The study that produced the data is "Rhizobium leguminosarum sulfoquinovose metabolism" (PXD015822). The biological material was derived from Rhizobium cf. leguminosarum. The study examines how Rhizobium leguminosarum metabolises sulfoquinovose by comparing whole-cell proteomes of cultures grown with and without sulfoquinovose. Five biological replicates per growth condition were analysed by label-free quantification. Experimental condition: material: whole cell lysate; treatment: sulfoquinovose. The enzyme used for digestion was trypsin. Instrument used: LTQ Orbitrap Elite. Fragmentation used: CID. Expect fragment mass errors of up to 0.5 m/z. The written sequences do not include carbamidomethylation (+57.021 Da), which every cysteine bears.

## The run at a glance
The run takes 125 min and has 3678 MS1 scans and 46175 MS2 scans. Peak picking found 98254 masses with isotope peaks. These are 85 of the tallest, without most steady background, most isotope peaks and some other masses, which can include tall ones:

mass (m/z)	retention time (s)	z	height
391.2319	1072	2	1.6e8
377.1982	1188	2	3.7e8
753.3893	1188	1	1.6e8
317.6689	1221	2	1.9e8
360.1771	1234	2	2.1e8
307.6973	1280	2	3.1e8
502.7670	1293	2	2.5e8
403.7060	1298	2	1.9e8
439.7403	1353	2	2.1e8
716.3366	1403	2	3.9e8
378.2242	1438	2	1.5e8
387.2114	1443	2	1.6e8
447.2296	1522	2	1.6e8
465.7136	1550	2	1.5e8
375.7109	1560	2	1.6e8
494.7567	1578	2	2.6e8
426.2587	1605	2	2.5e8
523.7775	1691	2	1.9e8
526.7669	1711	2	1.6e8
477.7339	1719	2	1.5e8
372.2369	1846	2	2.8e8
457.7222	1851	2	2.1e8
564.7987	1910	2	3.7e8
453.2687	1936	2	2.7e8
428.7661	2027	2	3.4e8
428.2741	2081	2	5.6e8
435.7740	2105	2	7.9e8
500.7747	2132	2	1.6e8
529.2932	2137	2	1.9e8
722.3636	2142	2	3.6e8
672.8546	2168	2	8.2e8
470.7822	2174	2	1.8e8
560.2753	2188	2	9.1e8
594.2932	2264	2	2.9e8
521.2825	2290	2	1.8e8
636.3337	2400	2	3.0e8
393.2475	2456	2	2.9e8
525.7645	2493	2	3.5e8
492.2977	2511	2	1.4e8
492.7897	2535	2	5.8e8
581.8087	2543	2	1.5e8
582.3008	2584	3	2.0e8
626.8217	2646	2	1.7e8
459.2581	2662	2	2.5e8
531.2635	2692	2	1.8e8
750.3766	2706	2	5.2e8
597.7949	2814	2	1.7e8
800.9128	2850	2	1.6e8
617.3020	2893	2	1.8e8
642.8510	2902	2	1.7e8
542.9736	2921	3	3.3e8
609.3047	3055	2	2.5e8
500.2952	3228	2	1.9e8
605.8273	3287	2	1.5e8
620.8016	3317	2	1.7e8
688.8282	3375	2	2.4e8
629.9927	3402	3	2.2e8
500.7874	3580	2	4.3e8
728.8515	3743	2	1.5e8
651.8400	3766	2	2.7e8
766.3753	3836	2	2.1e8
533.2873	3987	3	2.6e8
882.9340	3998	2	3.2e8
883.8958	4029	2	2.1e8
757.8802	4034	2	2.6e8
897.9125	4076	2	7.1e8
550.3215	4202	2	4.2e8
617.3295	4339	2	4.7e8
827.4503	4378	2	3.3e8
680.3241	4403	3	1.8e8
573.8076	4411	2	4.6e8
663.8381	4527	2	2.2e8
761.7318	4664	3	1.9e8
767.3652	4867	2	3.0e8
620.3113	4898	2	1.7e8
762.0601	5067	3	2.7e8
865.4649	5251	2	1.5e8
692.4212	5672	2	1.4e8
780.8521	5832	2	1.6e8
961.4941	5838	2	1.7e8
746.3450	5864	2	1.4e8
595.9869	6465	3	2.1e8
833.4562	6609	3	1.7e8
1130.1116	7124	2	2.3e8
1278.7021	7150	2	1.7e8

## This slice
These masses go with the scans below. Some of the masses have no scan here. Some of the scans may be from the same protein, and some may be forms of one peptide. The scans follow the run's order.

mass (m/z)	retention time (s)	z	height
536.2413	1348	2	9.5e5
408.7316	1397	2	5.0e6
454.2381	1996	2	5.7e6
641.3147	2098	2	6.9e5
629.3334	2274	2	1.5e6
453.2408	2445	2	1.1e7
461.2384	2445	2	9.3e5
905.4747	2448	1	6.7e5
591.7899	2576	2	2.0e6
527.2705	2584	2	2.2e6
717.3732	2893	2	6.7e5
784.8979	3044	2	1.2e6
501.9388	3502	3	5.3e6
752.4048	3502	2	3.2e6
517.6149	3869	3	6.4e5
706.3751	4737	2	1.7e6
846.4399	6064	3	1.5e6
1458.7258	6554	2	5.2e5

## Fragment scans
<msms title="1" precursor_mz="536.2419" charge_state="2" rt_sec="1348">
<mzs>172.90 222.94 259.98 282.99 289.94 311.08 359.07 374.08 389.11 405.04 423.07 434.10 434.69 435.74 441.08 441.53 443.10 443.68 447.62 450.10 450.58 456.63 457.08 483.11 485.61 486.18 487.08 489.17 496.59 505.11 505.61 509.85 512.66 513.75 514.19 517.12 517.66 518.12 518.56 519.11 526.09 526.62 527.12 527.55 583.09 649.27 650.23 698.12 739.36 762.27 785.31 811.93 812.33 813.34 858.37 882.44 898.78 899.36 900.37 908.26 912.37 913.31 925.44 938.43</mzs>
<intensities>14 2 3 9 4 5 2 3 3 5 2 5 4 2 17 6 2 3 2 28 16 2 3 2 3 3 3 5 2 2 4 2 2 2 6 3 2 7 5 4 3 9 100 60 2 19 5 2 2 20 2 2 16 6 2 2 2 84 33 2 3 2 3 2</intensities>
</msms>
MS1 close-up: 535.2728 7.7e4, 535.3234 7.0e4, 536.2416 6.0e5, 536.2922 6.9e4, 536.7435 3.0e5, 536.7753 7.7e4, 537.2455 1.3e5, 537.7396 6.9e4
Fragment assignments: {"374.08": "y3", "489.17": "y4", "649.27": "y5", "812.33": "y6", "899.36": "y7", "450.10": "y7(2+)", "172.90": "b2", "423.07": "b4", "925.44": "b8", "441.08": "y7-H2O(2+)", "527.12": "prec-H2O(2+)", "650.23": "y5 13C", "813.34": "y6 13C", "900.37": "y7 13C"}
Possible sequences:
- TASYCDNLK	very high, 99%

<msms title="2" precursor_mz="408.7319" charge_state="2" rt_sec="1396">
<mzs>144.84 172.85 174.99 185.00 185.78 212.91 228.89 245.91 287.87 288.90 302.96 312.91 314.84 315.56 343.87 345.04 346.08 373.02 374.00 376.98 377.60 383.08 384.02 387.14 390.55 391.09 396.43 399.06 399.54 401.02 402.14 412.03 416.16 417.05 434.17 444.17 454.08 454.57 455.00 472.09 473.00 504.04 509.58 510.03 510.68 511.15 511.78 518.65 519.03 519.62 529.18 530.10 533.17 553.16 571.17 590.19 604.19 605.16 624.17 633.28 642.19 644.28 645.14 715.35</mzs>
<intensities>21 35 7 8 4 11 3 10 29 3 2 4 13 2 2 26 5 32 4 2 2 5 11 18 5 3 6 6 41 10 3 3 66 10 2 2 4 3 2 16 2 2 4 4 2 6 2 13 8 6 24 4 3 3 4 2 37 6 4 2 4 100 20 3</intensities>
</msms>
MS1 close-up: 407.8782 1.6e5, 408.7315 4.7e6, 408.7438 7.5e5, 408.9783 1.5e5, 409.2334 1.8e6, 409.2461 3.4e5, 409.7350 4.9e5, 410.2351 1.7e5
Fragment assignments: {"174.99": "y1", "245.91": "y2", "345.04": "y3", "416.16": "y4", "529.18": "y5", "644.28": "y6", "715.35": "y7", "172.85": "b2", "287.87": "b3", "401.02": "b4", "472.09": "b5", "571.17": "b6", "642.19": "b7", "399.06": "y4-NH3", "511.15": "y5-H2O", "383.08": "b4-H2O", "454.08": "b5-H2O", "553.16": "b6-H2O", "624.17": "b7-H2O", "144.84": "a2", "399.54": "prec-H2O(2+)", "402.14": "b4 13C", "417.05": "y4 13C", "473.00": "b5 13C", "530.10": "y5 13C", "645.14": "y6 13C"}
Possible sequences:
- TADIAVAR	very high, 99%

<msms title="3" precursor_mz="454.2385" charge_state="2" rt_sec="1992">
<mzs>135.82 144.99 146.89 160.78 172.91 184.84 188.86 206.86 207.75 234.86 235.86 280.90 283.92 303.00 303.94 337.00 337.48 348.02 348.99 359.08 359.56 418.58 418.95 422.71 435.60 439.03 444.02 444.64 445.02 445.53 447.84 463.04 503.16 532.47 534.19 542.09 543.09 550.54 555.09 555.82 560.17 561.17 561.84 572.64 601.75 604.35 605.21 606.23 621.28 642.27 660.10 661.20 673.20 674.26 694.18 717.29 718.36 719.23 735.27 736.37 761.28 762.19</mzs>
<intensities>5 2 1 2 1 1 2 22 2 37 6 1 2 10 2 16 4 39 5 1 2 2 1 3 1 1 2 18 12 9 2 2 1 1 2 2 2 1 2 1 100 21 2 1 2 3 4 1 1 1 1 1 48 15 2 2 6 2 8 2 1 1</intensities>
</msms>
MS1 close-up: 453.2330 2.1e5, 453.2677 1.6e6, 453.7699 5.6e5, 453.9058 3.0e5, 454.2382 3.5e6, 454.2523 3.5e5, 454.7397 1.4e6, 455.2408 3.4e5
Fragment assignments: {"560.17": "y5", "673.20": "y6", "337.00": "y6(2+)", "418.58": "y7(2+)", "234.86": "b2", "348.02": "b3", "542.09": "y5-H2O", "206.86": "a2", "605.21": "a6", "135.82": "imm(Y)", "561.17": "y5 13C", "674.26": "y6 13C"}
Possible sequences:
- AYLPGMQK	moderate, 70%

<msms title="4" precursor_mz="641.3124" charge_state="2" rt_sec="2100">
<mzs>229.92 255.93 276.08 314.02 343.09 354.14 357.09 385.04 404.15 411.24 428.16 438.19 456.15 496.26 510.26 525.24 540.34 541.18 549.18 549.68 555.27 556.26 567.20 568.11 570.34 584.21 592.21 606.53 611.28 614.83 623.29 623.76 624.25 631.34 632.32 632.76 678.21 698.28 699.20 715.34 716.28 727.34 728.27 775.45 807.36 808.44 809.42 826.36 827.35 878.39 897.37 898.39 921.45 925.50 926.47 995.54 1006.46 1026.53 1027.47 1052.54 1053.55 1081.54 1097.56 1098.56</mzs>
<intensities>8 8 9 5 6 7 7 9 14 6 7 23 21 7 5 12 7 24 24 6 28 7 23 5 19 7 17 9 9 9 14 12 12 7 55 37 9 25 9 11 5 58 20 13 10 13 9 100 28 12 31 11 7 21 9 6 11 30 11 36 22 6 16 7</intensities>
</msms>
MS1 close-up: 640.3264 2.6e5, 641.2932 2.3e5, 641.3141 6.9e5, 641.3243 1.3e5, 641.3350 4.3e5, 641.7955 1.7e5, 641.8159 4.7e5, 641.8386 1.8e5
Fragment assignments: {"276.08": "y2", "404.15": "y3", "567.20": "y4", "727.34": "y5", "826.36": "y6", "897.37": "y7", "1026.53": "y8", "570.34": "y9(2+)", "385.04": "b4", "456.15": "b5", "555.27": "b6", "715.34": "b7", "878.39": "b8", "1006.46": "b9", "438.19": "b5-H2O", "357.09": "a4", "428.16": "a5", "632.32": "prec-H2O(2+)", "556.26": "b6 13C", "568.11": "y4 13C", "716.28": "b7 13C", "728.27": "y5 13C", "827.35": "y6 13C", "898.39": "y7 13C", "1027.47": "y8 13C"}
Possible sequences:
- AALEAVCYQTR	high, 90%

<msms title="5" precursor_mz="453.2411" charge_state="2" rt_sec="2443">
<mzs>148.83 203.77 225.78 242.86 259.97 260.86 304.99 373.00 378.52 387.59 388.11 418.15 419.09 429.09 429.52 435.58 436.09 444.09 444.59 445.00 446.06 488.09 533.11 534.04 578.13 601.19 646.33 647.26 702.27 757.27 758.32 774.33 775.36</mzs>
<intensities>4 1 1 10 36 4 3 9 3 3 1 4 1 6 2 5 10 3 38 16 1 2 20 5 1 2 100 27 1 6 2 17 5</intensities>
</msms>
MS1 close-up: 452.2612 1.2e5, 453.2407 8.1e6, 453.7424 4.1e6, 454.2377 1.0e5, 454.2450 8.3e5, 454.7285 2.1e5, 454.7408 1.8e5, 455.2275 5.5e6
Fragment assignments: {"304.99": "y3", "418.15": "y4", "533.11": "y5", "646.33": "y6", "774.33": "y7", "387.59": "y7(2+)", "259.97": "b2", "373.00": "b3", "488.09": "b4", "601.19": "b5", "702.27": "b6", "757.27": "y7-NH3", "242.86": "b2-NH3", "444.59": "prec-H2O(2+)", "445.00": "prec-NH3(2+)", "419.09": "y4 13C", "534.04": "y5 13C", "647.26": "y6 13C", "758.32": "y7-NH3 13C", "775.36": "y7 13C"}
Possible sequences:
- MQIDLTGK	very high, 99%

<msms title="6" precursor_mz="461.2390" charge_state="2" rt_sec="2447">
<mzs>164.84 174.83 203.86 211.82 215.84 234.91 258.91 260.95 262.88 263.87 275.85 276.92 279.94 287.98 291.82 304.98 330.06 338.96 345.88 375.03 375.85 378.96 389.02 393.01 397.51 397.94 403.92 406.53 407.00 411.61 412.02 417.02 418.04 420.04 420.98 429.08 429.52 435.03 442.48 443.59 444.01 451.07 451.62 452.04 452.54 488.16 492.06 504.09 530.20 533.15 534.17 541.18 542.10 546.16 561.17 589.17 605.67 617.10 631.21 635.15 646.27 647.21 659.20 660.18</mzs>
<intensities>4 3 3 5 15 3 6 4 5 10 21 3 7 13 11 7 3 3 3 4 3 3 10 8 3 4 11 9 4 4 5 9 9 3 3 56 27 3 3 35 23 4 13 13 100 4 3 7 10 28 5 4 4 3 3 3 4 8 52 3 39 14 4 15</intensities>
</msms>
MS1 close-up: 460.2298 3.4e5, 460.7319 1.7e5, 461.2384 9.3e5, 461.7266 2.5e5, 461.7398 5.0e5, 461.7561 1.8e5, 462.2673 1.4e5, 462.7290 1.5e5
Relative to scan 5, this peptide measures about 16.00 Da heavier. The peaks in common include scan 5's y3, y5 and y6. Shifted by that mass: scan 5's b2 to 275.85, b3 to 389.02, b4 to 504.09, b5 to 617.10.
Fragment assignments: {"304.98": "y3", "533.15": "y5", "646.27": "y6", "275.85": "b2", "389.02": "b3", "504.09": "b4", "617.10": "b5", "287.98": "y3-NH3", "258.91": "b2-NH3", "452.54": "prec-H2O(2+)", "534.17": "y5 13C", "647.21": "y6 13C"}
Possible sequences:
- M(+15.99)QIDLTGK	high, 95%

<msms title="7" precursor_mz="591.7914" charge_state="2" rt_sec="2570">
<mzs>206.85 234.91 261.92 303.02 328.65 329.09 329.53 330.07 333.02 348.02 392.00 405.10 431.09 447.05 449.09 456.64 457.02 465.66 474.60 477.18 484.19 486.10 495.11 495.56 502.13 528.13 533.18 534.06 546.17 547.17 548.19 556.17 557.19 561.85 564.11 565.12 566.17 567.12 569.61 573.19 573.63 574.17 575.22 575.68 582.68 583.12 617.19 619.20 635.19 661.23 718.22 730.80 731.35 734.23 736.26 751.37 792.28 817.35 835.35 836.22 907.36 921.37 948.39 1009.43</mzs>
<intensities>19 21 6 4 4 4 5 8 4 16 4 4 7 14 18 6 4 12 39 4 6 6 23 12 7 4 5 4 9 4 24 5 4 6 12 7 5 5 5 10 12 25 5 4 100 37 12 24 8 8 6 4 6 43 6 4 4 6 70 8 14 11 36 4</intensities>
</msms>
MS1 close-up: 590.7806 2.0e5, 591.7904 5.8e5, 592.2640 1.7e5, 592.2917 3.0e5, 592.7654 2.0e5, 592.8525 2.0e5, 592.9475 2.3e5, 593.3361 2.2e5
Fragment assignments: {"261.92": "y2", "333.02": "y3", "447.05": "y4", "548.19": "y5", "619.20": "y6", "734.23": "y7", "835.35": "y8", "948.39": "y9", "474.60": "y9(2+)", "234.91": "b2", "348.02": "b3", "449.09": "b4", "564.11": "b5", "635.19": "b6", "736.26": "b7", "921.37": "b9", "817.35": "y8-H2O", "465.66": "y9-H2O(2+)", "330.07": "b3-H2O", "431.09": "b4-H2O", "546.17": "b5-H2O", "617.19": "b6-H2O", "718.22": "b7-H2O", "206.85": "a2", "582.68": "prec-H2O(2+)", "547.17": "b5-H2O 13C", "836.22": "y8 13C"}
Possible sequences:
- SFLTDATNASR	very high, 99%

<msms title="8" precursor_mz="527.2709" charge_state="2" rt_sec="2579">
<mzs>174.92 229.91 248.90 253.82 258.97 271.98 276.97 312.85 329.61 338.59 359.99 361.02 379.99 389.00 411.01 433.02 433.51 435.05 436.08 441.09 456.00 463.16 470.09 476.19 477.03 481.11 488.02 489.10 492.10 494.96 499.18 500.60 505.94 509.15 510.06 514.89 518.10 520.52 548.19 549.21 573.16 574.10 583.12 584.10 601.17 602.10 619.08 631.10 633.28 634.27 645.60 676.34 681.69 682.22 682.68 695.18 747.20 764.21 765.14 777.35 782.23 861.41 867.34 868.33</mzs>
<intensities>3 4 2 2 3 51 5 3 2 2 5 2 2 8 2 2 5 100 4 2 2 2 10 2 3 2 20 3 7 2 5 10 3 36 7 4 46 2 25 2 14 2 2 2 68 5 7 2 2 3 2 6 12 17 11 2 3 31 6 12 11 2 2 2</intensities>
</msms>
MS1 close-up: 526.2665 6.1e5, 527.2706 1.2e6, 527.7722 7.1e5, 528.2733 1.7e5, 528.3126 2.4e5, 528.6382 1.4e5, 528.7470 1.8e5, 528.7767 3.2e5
Fragment assignments: {"174.92": "y1", "271.98": "y2", "435.05": "y3", "548.19": "y4", "676.34": "y5", "777.35": "y6", "389.00": "y6(2+)", "276.97": "b2", "619.08": "b5", "782.23": "b6", "258.97": "b2-H2O", "359.99": "b3-H2O", "488.02": "b4-H2O", "601.17": "b5-H2O", "764.21": "b6-H2O", "861.41": "b7-H2O", "518.10": "prec-H2O(2+)", "361.02": "b3-H2O 13C", "436.08": "y3 13C", "549.21": "y4 13C"}
Possible sequences:
- EFTQIYPR	very high, 99%

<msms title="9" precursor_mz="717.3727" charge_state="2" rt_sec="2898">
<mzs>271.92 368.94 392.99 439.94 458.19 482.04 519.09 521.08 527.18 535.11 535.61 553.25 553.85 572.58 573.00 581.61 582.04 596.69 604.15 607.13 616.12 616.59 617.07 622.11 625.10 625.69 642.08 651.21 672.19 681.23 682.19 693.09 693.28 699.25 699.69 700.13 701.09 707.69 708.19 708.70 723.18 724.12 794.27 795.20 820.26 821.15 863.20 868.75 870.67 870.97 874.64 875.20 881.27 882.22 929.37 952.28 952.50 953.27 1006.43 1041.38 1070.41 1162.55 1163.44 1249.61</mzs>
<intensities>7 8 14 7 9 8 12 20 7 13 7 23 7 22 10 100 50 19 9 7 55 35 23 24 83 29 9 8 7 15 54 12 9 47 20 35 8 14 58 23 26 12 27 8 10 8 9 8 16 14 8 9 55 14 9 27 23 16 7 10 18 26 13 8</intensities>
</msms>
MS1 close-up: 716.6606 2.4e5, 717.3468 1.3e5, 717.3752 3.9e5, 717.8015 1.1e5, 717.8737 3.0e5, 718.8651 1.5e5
Fragment assignments: {"392.99": "y3", "521.08": "y5", "622.11": "y6", "723.18": "y7", "794.27": "y8", "881.27": "y9", "952.28": "y10", "1162.55": "y12", "581.61": "y12(2+)", "1249.61": "y13", "625.10": "y13(2+)", "271.92": "b3", "368.94": "b4", "482.04": "b5", "553.25": "b6", "1041.38": "b12", "604.15": "y6-H2O", "535.11": "b6-H2O", "693.28": "b8-H2O", "708.19": "prec-H2O(2+)", "724.12": "y7 13C", "795.20": "y8 13C", "882.22": "y9 13C", "1163.44": "y12 13C"}
Possible sequences:
- LASPLASATTGASMR	very high, 99%

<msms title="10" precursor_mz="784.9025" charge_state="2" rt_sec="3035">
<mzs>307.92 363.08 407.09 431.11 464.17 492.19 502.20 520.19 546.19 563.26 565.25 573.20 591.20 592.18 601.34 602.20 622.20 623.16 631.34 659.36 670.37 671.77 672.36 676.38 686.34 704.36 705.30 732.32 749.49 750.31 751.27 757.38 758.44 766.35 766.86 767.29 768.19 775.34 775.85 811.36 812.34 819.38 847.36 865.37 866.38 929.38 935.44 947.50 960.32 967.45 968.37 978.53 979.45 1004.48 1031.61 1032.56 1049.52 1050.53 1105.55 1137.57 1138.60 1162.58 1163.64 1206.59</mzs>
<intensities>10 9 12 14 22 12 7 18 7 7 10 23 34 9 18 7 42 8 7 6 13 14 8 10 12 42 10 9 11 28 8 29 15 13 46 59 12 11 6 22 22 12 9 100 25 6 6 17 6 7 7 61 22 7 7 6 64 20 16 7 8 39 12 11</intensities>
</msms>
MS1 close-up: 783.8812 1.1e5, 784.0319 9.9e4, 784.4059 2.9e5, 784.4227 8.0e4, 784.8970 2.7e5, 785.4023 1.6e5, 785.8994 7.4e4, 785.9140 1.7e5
Fragment assignments: {"363.08": "y3", "464.17": "y4", "565.25": "y5", "622.20": "y6", "750.31": "y7", "865.37": "y8", "978.53": "y9", "1049.52": "y10", "1162.58": "y11", "631.34": "y12(2+)", "407.09": "b4", "520.19": "b5", "591.20": "b6", "704.36": "b7", "819.38": "b8", "947.50": "b9", "1004.48": "b10", "1105.55": "b11", "1206.59": "b12", "847.36": "y8-H2O", "960.32": "y9-H2O", "1031.61": "y10-H2O", "502.20": "b5-H2O", "573.20": "b6-H2O", "686.34": "b7-H2O", "929.38": "b9-H2O", "492.19": "a5", "563.26": "a6", "676.38": "a7", "732.32": "y7-H2O or y14-H2O(2+)", "775.85": "prec-H2O(2+)", "592.18": "b6 13C", "623.16": "y6 13C", "705.30": "b7 13C", "751.27": "y7 13C", "866.38": "y8 13C", "979.45": "y9 13C", "1050.53": "y10 13C", "1163.64": "y11 13C"}
Possible sequences:
- SGYVLAIDQGTTSTR	high, 90%

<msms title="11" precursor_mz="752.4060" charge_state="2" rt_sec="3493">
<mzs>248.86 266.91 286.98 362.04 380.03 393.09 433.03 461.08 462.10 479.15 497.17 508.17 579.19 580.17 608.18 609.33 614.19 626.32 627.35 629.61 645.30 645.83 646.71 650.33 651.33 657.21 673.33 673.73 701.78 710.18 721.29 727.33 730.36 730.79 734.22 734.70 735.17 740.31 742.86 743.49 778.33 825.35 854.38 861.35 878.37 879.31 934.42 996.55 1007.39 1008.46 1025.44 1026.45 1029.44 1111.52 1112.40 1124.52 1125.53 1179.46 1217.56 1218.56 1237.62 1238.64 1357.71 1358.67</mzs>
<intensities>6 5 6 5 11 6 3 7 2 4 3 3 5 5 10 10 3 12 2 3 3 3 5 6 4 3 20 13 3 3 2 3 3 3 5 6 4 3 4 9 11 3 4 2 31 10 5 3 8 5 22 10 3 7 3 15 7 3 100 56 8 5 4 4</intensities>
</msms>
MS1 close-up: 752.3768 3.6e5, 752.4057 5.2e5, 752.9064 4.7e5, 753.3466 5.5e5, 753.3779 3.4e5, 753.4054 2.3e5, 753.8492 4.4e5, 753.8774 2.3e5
Fragment assignments: {"393.09": "y3", "508.17": "y4", "579.19": "y5", "650.33": "y6", "878.37": "y8", "1007.39": "y9", "1217.56": "y11", "673.33": "y12(2+)", "701.78": "y13(2+)", "286.98": "b3", "497.17": "b5", "626.32": "b6", "854.38": "b8", "996.55": "b10", "1111.52": "b11", "1357.71": "b13", "861.35": "y8-NH3", "479.15": "b5-H2O", "608.18": "b6-H2O", "727.33": "a7", "743.49": "prec-H2O(2+)", "627.35": "b6 13C", "879.31": "y8 13C", "1008.46": "y9 13C", "1112.40": "b11 13C", "1218.56": "y11 13C", "1358.67": "b13 13C"}
Possible sequences:
- TGKPIEEVAADFVK	very high, 99%

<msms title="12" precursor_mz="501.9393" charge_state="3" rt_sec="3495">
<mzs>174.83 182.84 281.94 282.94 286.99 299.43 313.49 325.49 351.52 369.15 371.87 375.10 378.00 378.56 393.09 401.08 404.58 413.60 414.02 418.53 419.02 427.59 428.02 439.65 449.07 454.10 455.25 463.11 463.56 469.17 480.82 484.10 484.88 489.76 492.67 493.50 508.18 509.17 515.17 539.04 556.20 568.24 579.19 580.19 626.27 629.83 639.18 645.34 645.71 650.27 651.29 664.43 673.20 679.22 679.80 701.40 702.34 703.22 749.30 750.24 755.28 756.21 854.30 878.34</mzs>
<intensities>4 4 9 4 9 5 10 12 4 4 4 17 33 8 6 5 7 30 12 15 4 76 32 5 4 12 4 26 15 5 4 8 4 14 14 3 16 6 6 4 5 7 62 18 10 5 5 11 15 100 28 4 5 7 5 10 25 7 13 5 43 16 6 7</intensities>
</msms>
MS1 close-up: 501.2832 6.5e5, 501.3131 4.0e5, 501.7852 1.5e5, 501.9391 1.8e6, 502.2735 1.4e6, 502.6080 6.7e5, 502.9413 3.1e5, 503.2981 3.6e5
Same neutral mass as scan 11, in a different charge state and at about the same time. Recurring here: that scan's b6, b8, y3, y4, y5, y6, y8 and y12(2+).
Fragment assignments: {"393.09": "y3", "508.18": "y4", "579.19": "y5", "650.27": "y6", "325.49": "y6(2+)", "749.30": "y7", "878.34": "y8", "439.65": "y8(2+)", "673.20": "y12(2+)", "702.34": "y13(2+)", "286.99": "b3", "626.27": "b6", "313.49": "b6(2+)", "755.28": "b7", "378.00": "b7(2+)", "854.30": "b8", "427.59": "b8(2+)", "463.11": "b9(2+)", "556.20": "b11(2+)", "629.83": "b12(2+)", "679.22": "b13(2+)", "454.10": "b9-H2O(2+)", "489.76": "b10-H2O(2+)", "469.17": "a5", "375.10": "y7(2+) or y3-H2O", "509.17": "y4 13C", "580.19": "y5 13C", "651.29": "y6 13C", "750.24": "y7 13C", "756.21": "b7 13C"}
Possible sequences:
- TGKPIEEVAADFVK	very high, 99%

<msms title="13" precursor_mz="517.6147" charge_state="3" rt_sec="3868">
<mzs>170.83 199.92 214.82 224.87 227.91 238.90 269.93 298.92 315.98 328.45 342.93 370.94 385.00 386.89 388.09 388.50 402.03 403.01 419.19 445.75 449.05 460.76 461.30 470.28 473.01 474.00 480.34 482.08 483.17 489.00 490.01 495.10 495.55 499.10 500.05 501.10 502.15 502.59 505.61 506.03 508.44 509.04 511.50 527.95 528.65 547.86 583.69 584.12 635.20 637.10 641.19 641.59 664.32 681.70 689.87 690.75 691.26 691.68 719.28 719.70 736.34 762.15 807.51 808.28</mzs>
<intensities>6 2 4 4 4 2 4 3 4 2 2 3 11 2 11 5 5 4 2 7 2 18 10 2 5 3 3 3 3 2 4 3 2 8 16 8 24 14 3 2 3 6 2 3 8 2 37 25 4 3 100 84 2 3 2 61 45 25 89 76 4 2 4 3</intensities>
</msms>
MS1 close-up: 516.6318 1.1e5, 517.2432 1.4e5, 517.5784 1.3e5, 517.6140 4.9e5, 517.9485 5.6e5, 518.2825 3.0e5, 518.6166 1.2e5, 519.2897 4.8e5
Fragment assignments: {"342.93": "y3", "499.10": "y4", "388.09": "y6(2+)", "502.15": "y8(2+)", "583.69": "y9(2+)", "641.19": "y10(2+)", "690.75": "y11(2+)", "460.76": "y11(3+)", "719.28": "y12(2+)", "170.83": "b2", "269.93": "b3", "385.00": "b4"}
Possible sequences:
- LGVDYIDIYRPAR	very high, 99%

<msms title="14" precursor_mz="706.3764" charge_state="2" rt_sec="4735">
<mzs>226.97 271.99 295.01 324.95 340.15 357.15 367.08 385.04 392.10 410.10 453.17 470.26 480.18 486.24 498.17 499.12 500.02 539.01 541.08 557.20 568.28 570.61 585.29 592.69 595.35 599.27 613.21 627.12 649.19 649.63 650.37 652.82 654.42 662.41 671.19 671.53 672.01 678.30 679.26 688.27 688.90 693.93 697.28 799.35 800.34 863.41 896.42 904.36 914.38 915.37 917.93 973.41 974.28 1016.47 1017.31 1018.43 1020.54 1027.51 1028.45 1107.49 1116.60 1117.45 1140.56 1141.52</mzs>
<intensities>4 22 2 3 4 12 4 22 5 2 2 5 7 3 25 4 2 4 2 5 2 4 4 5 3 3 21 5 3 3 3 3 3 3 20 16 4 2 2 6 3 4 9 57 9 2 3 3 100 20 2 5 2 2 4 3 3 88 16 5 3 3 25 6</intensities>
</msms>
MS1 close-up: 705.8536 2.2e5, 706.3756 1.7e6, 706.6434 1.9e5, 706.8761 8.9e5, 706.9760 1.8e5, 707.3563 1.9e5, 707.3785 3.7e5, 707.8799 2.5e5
Fragment assignments: {"392.10": "y4", "799.35": "y7", "914.38": "y8", "1027.51": "y9", "1140.56": "y10", "271.99": "b3", "385.04": "b4", "498.17": "b5", "613.21": "b6", "1020.54": "b9", "1107.49": "b10", "896.42": "y8-H2O", "367.08": "b4-H2O", "480.18": "b5-H2O", "595.35": "b6-H2O", "357.15": "a4", "470.26": "a5", "585.29": "a6", "697.28": "prec-H2O(2+)", "499.12": "b5 13C", "800.34": "y7 13C", "915.37": "y8 13C", "1028.45": "y9 13C", "1141.52": "y10 13C"}
Possible sequences:
- TGLILDPYFSGTK	moderate, 65%
- TGLLLDPYFSGTK	very low, 30%

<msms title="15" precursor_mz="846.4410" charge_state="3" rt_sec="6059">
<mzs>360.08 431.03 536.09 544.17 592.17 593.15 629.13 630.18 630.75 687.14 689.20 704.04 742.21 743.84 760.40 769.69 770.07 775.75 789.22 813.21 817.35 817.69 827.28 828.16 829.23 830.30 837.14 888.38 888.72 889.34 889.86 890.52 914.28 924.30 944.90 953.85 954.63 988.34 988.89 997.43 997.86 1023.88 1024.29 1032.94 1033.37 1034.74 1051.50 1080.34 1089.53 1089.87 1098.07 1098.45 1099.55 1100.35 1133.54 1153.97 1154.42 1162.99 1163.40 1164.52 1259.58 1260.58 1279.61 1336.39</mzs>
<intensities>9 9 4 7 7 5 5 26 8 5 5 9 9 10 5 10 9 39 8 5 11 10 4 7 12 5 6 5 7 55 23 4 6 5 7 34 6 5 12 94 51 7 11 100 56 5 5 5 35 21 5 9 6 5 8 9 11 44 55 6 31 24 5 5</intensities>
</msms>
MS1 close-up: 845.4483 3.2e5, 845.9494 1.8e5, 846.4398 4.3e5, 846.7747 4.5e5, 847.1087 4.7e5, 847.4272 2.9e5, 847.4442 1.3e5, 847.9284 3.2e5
Fragment assignments: {"1259.58": "y11", "630.18": "y11(2+)", "687.14": "y12(2+)", "743.84": "y13(2+)", "817.35": "y14(2+)", "889.34": "y16(2+)", "953.85": "y17(2+)", "997.43": "y18(2+)", "1032.94": "y19(2+)", "1089.53": "y20(2+)", "1163.40": "y21(2+)", "775.75": "y21(3+)", "360.08": "b3", "544.17": "b5", "760.40": "b7", "1051.50": "b10", "1024.29": "y19-H2O(2+)", "770.07": "y21-H2O(3+) or y21-NH3(3+)", "988.89": "y18-H2O(2+) or y18-NH3(2+)", "1154.42": "y21-H2O(2+) or y21-NH3(2+)", "1260.58": "y11 13C"}
Possible sequences:
- VIFIASESGFNIPVEMIHYGVSK	high, 90%

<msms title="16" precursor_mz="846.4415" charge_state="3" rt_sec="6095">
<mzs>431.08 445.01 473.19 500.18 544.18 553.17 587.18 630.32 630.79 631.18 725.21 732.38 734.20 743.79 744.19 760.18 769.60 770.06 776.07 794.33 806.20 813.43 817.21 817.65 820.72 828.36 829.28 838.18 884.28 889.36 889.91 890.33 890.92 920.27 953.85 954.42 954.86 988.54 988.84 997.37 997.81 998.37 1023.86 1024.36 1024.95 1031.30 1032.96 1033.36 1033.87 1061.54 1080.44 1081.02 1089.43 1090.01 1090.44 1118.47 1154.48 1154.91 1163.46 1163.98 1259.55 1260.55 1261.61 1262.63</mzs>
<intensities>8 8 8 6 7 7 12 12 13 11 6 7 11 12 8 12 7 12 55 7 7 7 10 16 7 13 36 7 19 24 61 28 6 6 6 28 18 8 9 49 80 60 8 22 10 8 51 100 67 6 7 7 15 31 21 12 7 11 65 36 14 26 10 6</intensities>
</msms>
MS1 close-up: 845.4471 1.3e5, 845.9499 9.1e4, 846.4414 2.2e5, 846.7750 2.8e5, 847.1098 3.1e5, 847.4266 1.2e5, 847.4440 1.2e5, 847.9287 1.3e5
Same precursor as scan 15. Recurring here: that scan's y11(2+), y13(2+), y14(2+), y18(2+), y19(2+), y20(2+), y21(2+) and y21(3+).
Fragment assignments: {"553.17": "y5", "1259.55": "y11", "630.32": "y11(2+)", "743.79": "y13(2+)", "817.65": "y14(2+)", "889.91": "y16(2+)", "954.42": "y17(2+)", "997.81": "y18(2+)", "1033.36": "y19(2+)", "1090.01": "y20(2+)", "1163.46": "y21(2+)", "776.07": "y21(3+)", "473.19": "b4", "544.18": "b5", "988.54": "y18-H2O(2+)"}
Possible sequences:
- VIFIASESGFNIPVEMIHYGVSK	high, 90%

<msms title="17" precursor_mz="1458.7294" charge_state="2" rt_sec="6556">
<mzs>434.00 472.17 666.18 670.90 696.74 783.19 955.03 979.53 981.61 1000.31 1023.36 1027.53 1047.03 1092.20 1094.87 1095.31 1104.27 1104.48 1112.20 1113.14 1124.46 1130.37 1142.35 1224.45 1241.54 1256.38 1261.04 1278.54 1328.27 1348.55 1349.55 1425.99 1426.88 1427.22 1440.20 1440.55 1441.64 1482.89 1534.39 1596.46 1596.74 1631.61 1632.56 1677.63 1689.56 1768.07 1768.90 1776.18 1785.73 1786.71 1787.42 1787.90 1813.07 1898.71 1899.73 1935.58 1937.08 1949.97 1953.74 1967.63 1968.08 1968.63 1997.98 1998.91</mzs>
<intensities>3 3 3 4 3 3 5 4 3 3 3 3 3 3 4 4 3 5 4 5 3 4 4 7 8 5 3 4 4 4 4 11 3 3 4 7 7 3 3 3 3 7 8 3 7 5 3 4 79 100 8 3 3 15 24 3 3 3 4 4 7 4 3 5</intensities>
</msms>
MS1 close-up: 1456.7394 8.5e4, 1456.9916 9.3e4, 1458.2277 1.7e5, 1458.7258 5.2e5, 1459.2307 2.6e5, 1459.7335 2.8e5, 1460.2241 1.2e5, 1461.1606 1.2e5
Fragment assignments: {"1104.48": "y10", "1631.61": "y15", "1785.73": "y17", "1898.71": "y18", "1997.98": "y19", "1130.37": "b12", "1000.31": "b11-NH3", "1949.97": "b21-H2O", "1632.56": "y15 13C", "1786.71": "y17 13C"}
Possible sequences:
- MAGTGVTVNSVLPGPTLSEGVEAMLAEER with an M+1 precursor	moderate, 80%
- MAGTGVTVNSVLPGPTLSEGVESMLANER	very low, 5%

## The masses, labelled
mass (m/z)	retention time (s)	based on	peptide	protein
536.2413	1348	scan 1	TASYCDNLK	glpK
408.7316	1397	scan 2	TADIAVAR	Oxidoreductase (A0A154IFK9)
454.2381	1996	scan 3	AYLPGMQK (uncertain)	Oxidoreductase (A0A154IFK9), if the peptide is right
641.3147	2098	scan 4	AALEAVCYQTR	glpK
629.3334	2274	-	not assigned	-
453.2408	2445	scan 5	MQIDLTGK	Oxidoreductase (A0A154IFK9)
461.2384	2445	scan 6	M(+15.99)QIDLTGK	Oxidoreductase (A0A154IFK9)
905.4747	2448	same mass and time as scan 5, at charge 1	MQIDLTGK	Oxidoreductase (A0A154IFK9)
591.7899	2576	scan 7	SFLTDATNASR	glpK
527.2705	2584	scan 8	EFTQIYPR	glpK
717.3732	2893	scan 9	LASPLASATTGASMR	Oxidoreductase (A0A154IFK9)
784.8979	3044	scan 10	SGYVLAIDQGTTSTR	glpK
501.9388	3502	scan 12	TGKPIEEVAADFVK	Oxidoreductase (A0A154IFK9)
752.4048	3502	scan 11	TGKPIEEVAADFVK	Oxidoreductase (A0A154IFK9)
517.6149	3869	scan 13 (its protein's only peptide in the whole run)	LGVDYIDIYRPAR	Aldo/keto reductase (A0A154IBJ2) (rests on one peptide)
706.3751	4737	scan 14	TGLILDPYFSGTK (I or L uncertain)	glpK
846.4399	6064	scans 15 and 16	VIFIASESGFNIPVEMIHYGVSK	Oxidoreductase (A0A154IFK9)
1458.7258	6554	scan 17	MAGTGVTVNSVLPGPTLSEGVEAMLAEER with an M+1 precursor (uncertain)	Oxidoreductase (A0A154IFK9), if the peptide is right

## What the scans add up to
- Scans 1, 4, 7, 8, 10 and 14: 6 peptides of Glycerol kinase (glpK, A0A7Y2RAJ8, Rhizobium laguerreae). These scans cover residues 2-16, 33-40, 107-115, 127-139, 177-187 and 377-387 of its 497 residues.
- Scans 2, 5, 6, 9, 11, 12, 15 and 16: 5 peptides of Oxidoreductase (A4A59_23675, A0A154IFK9, Rhizobium leguminosarum). These scans cover residues 1-8, 136-166, 203-216 and 240-254 of its 263 residues. Scans 3 and 17 may belong here too.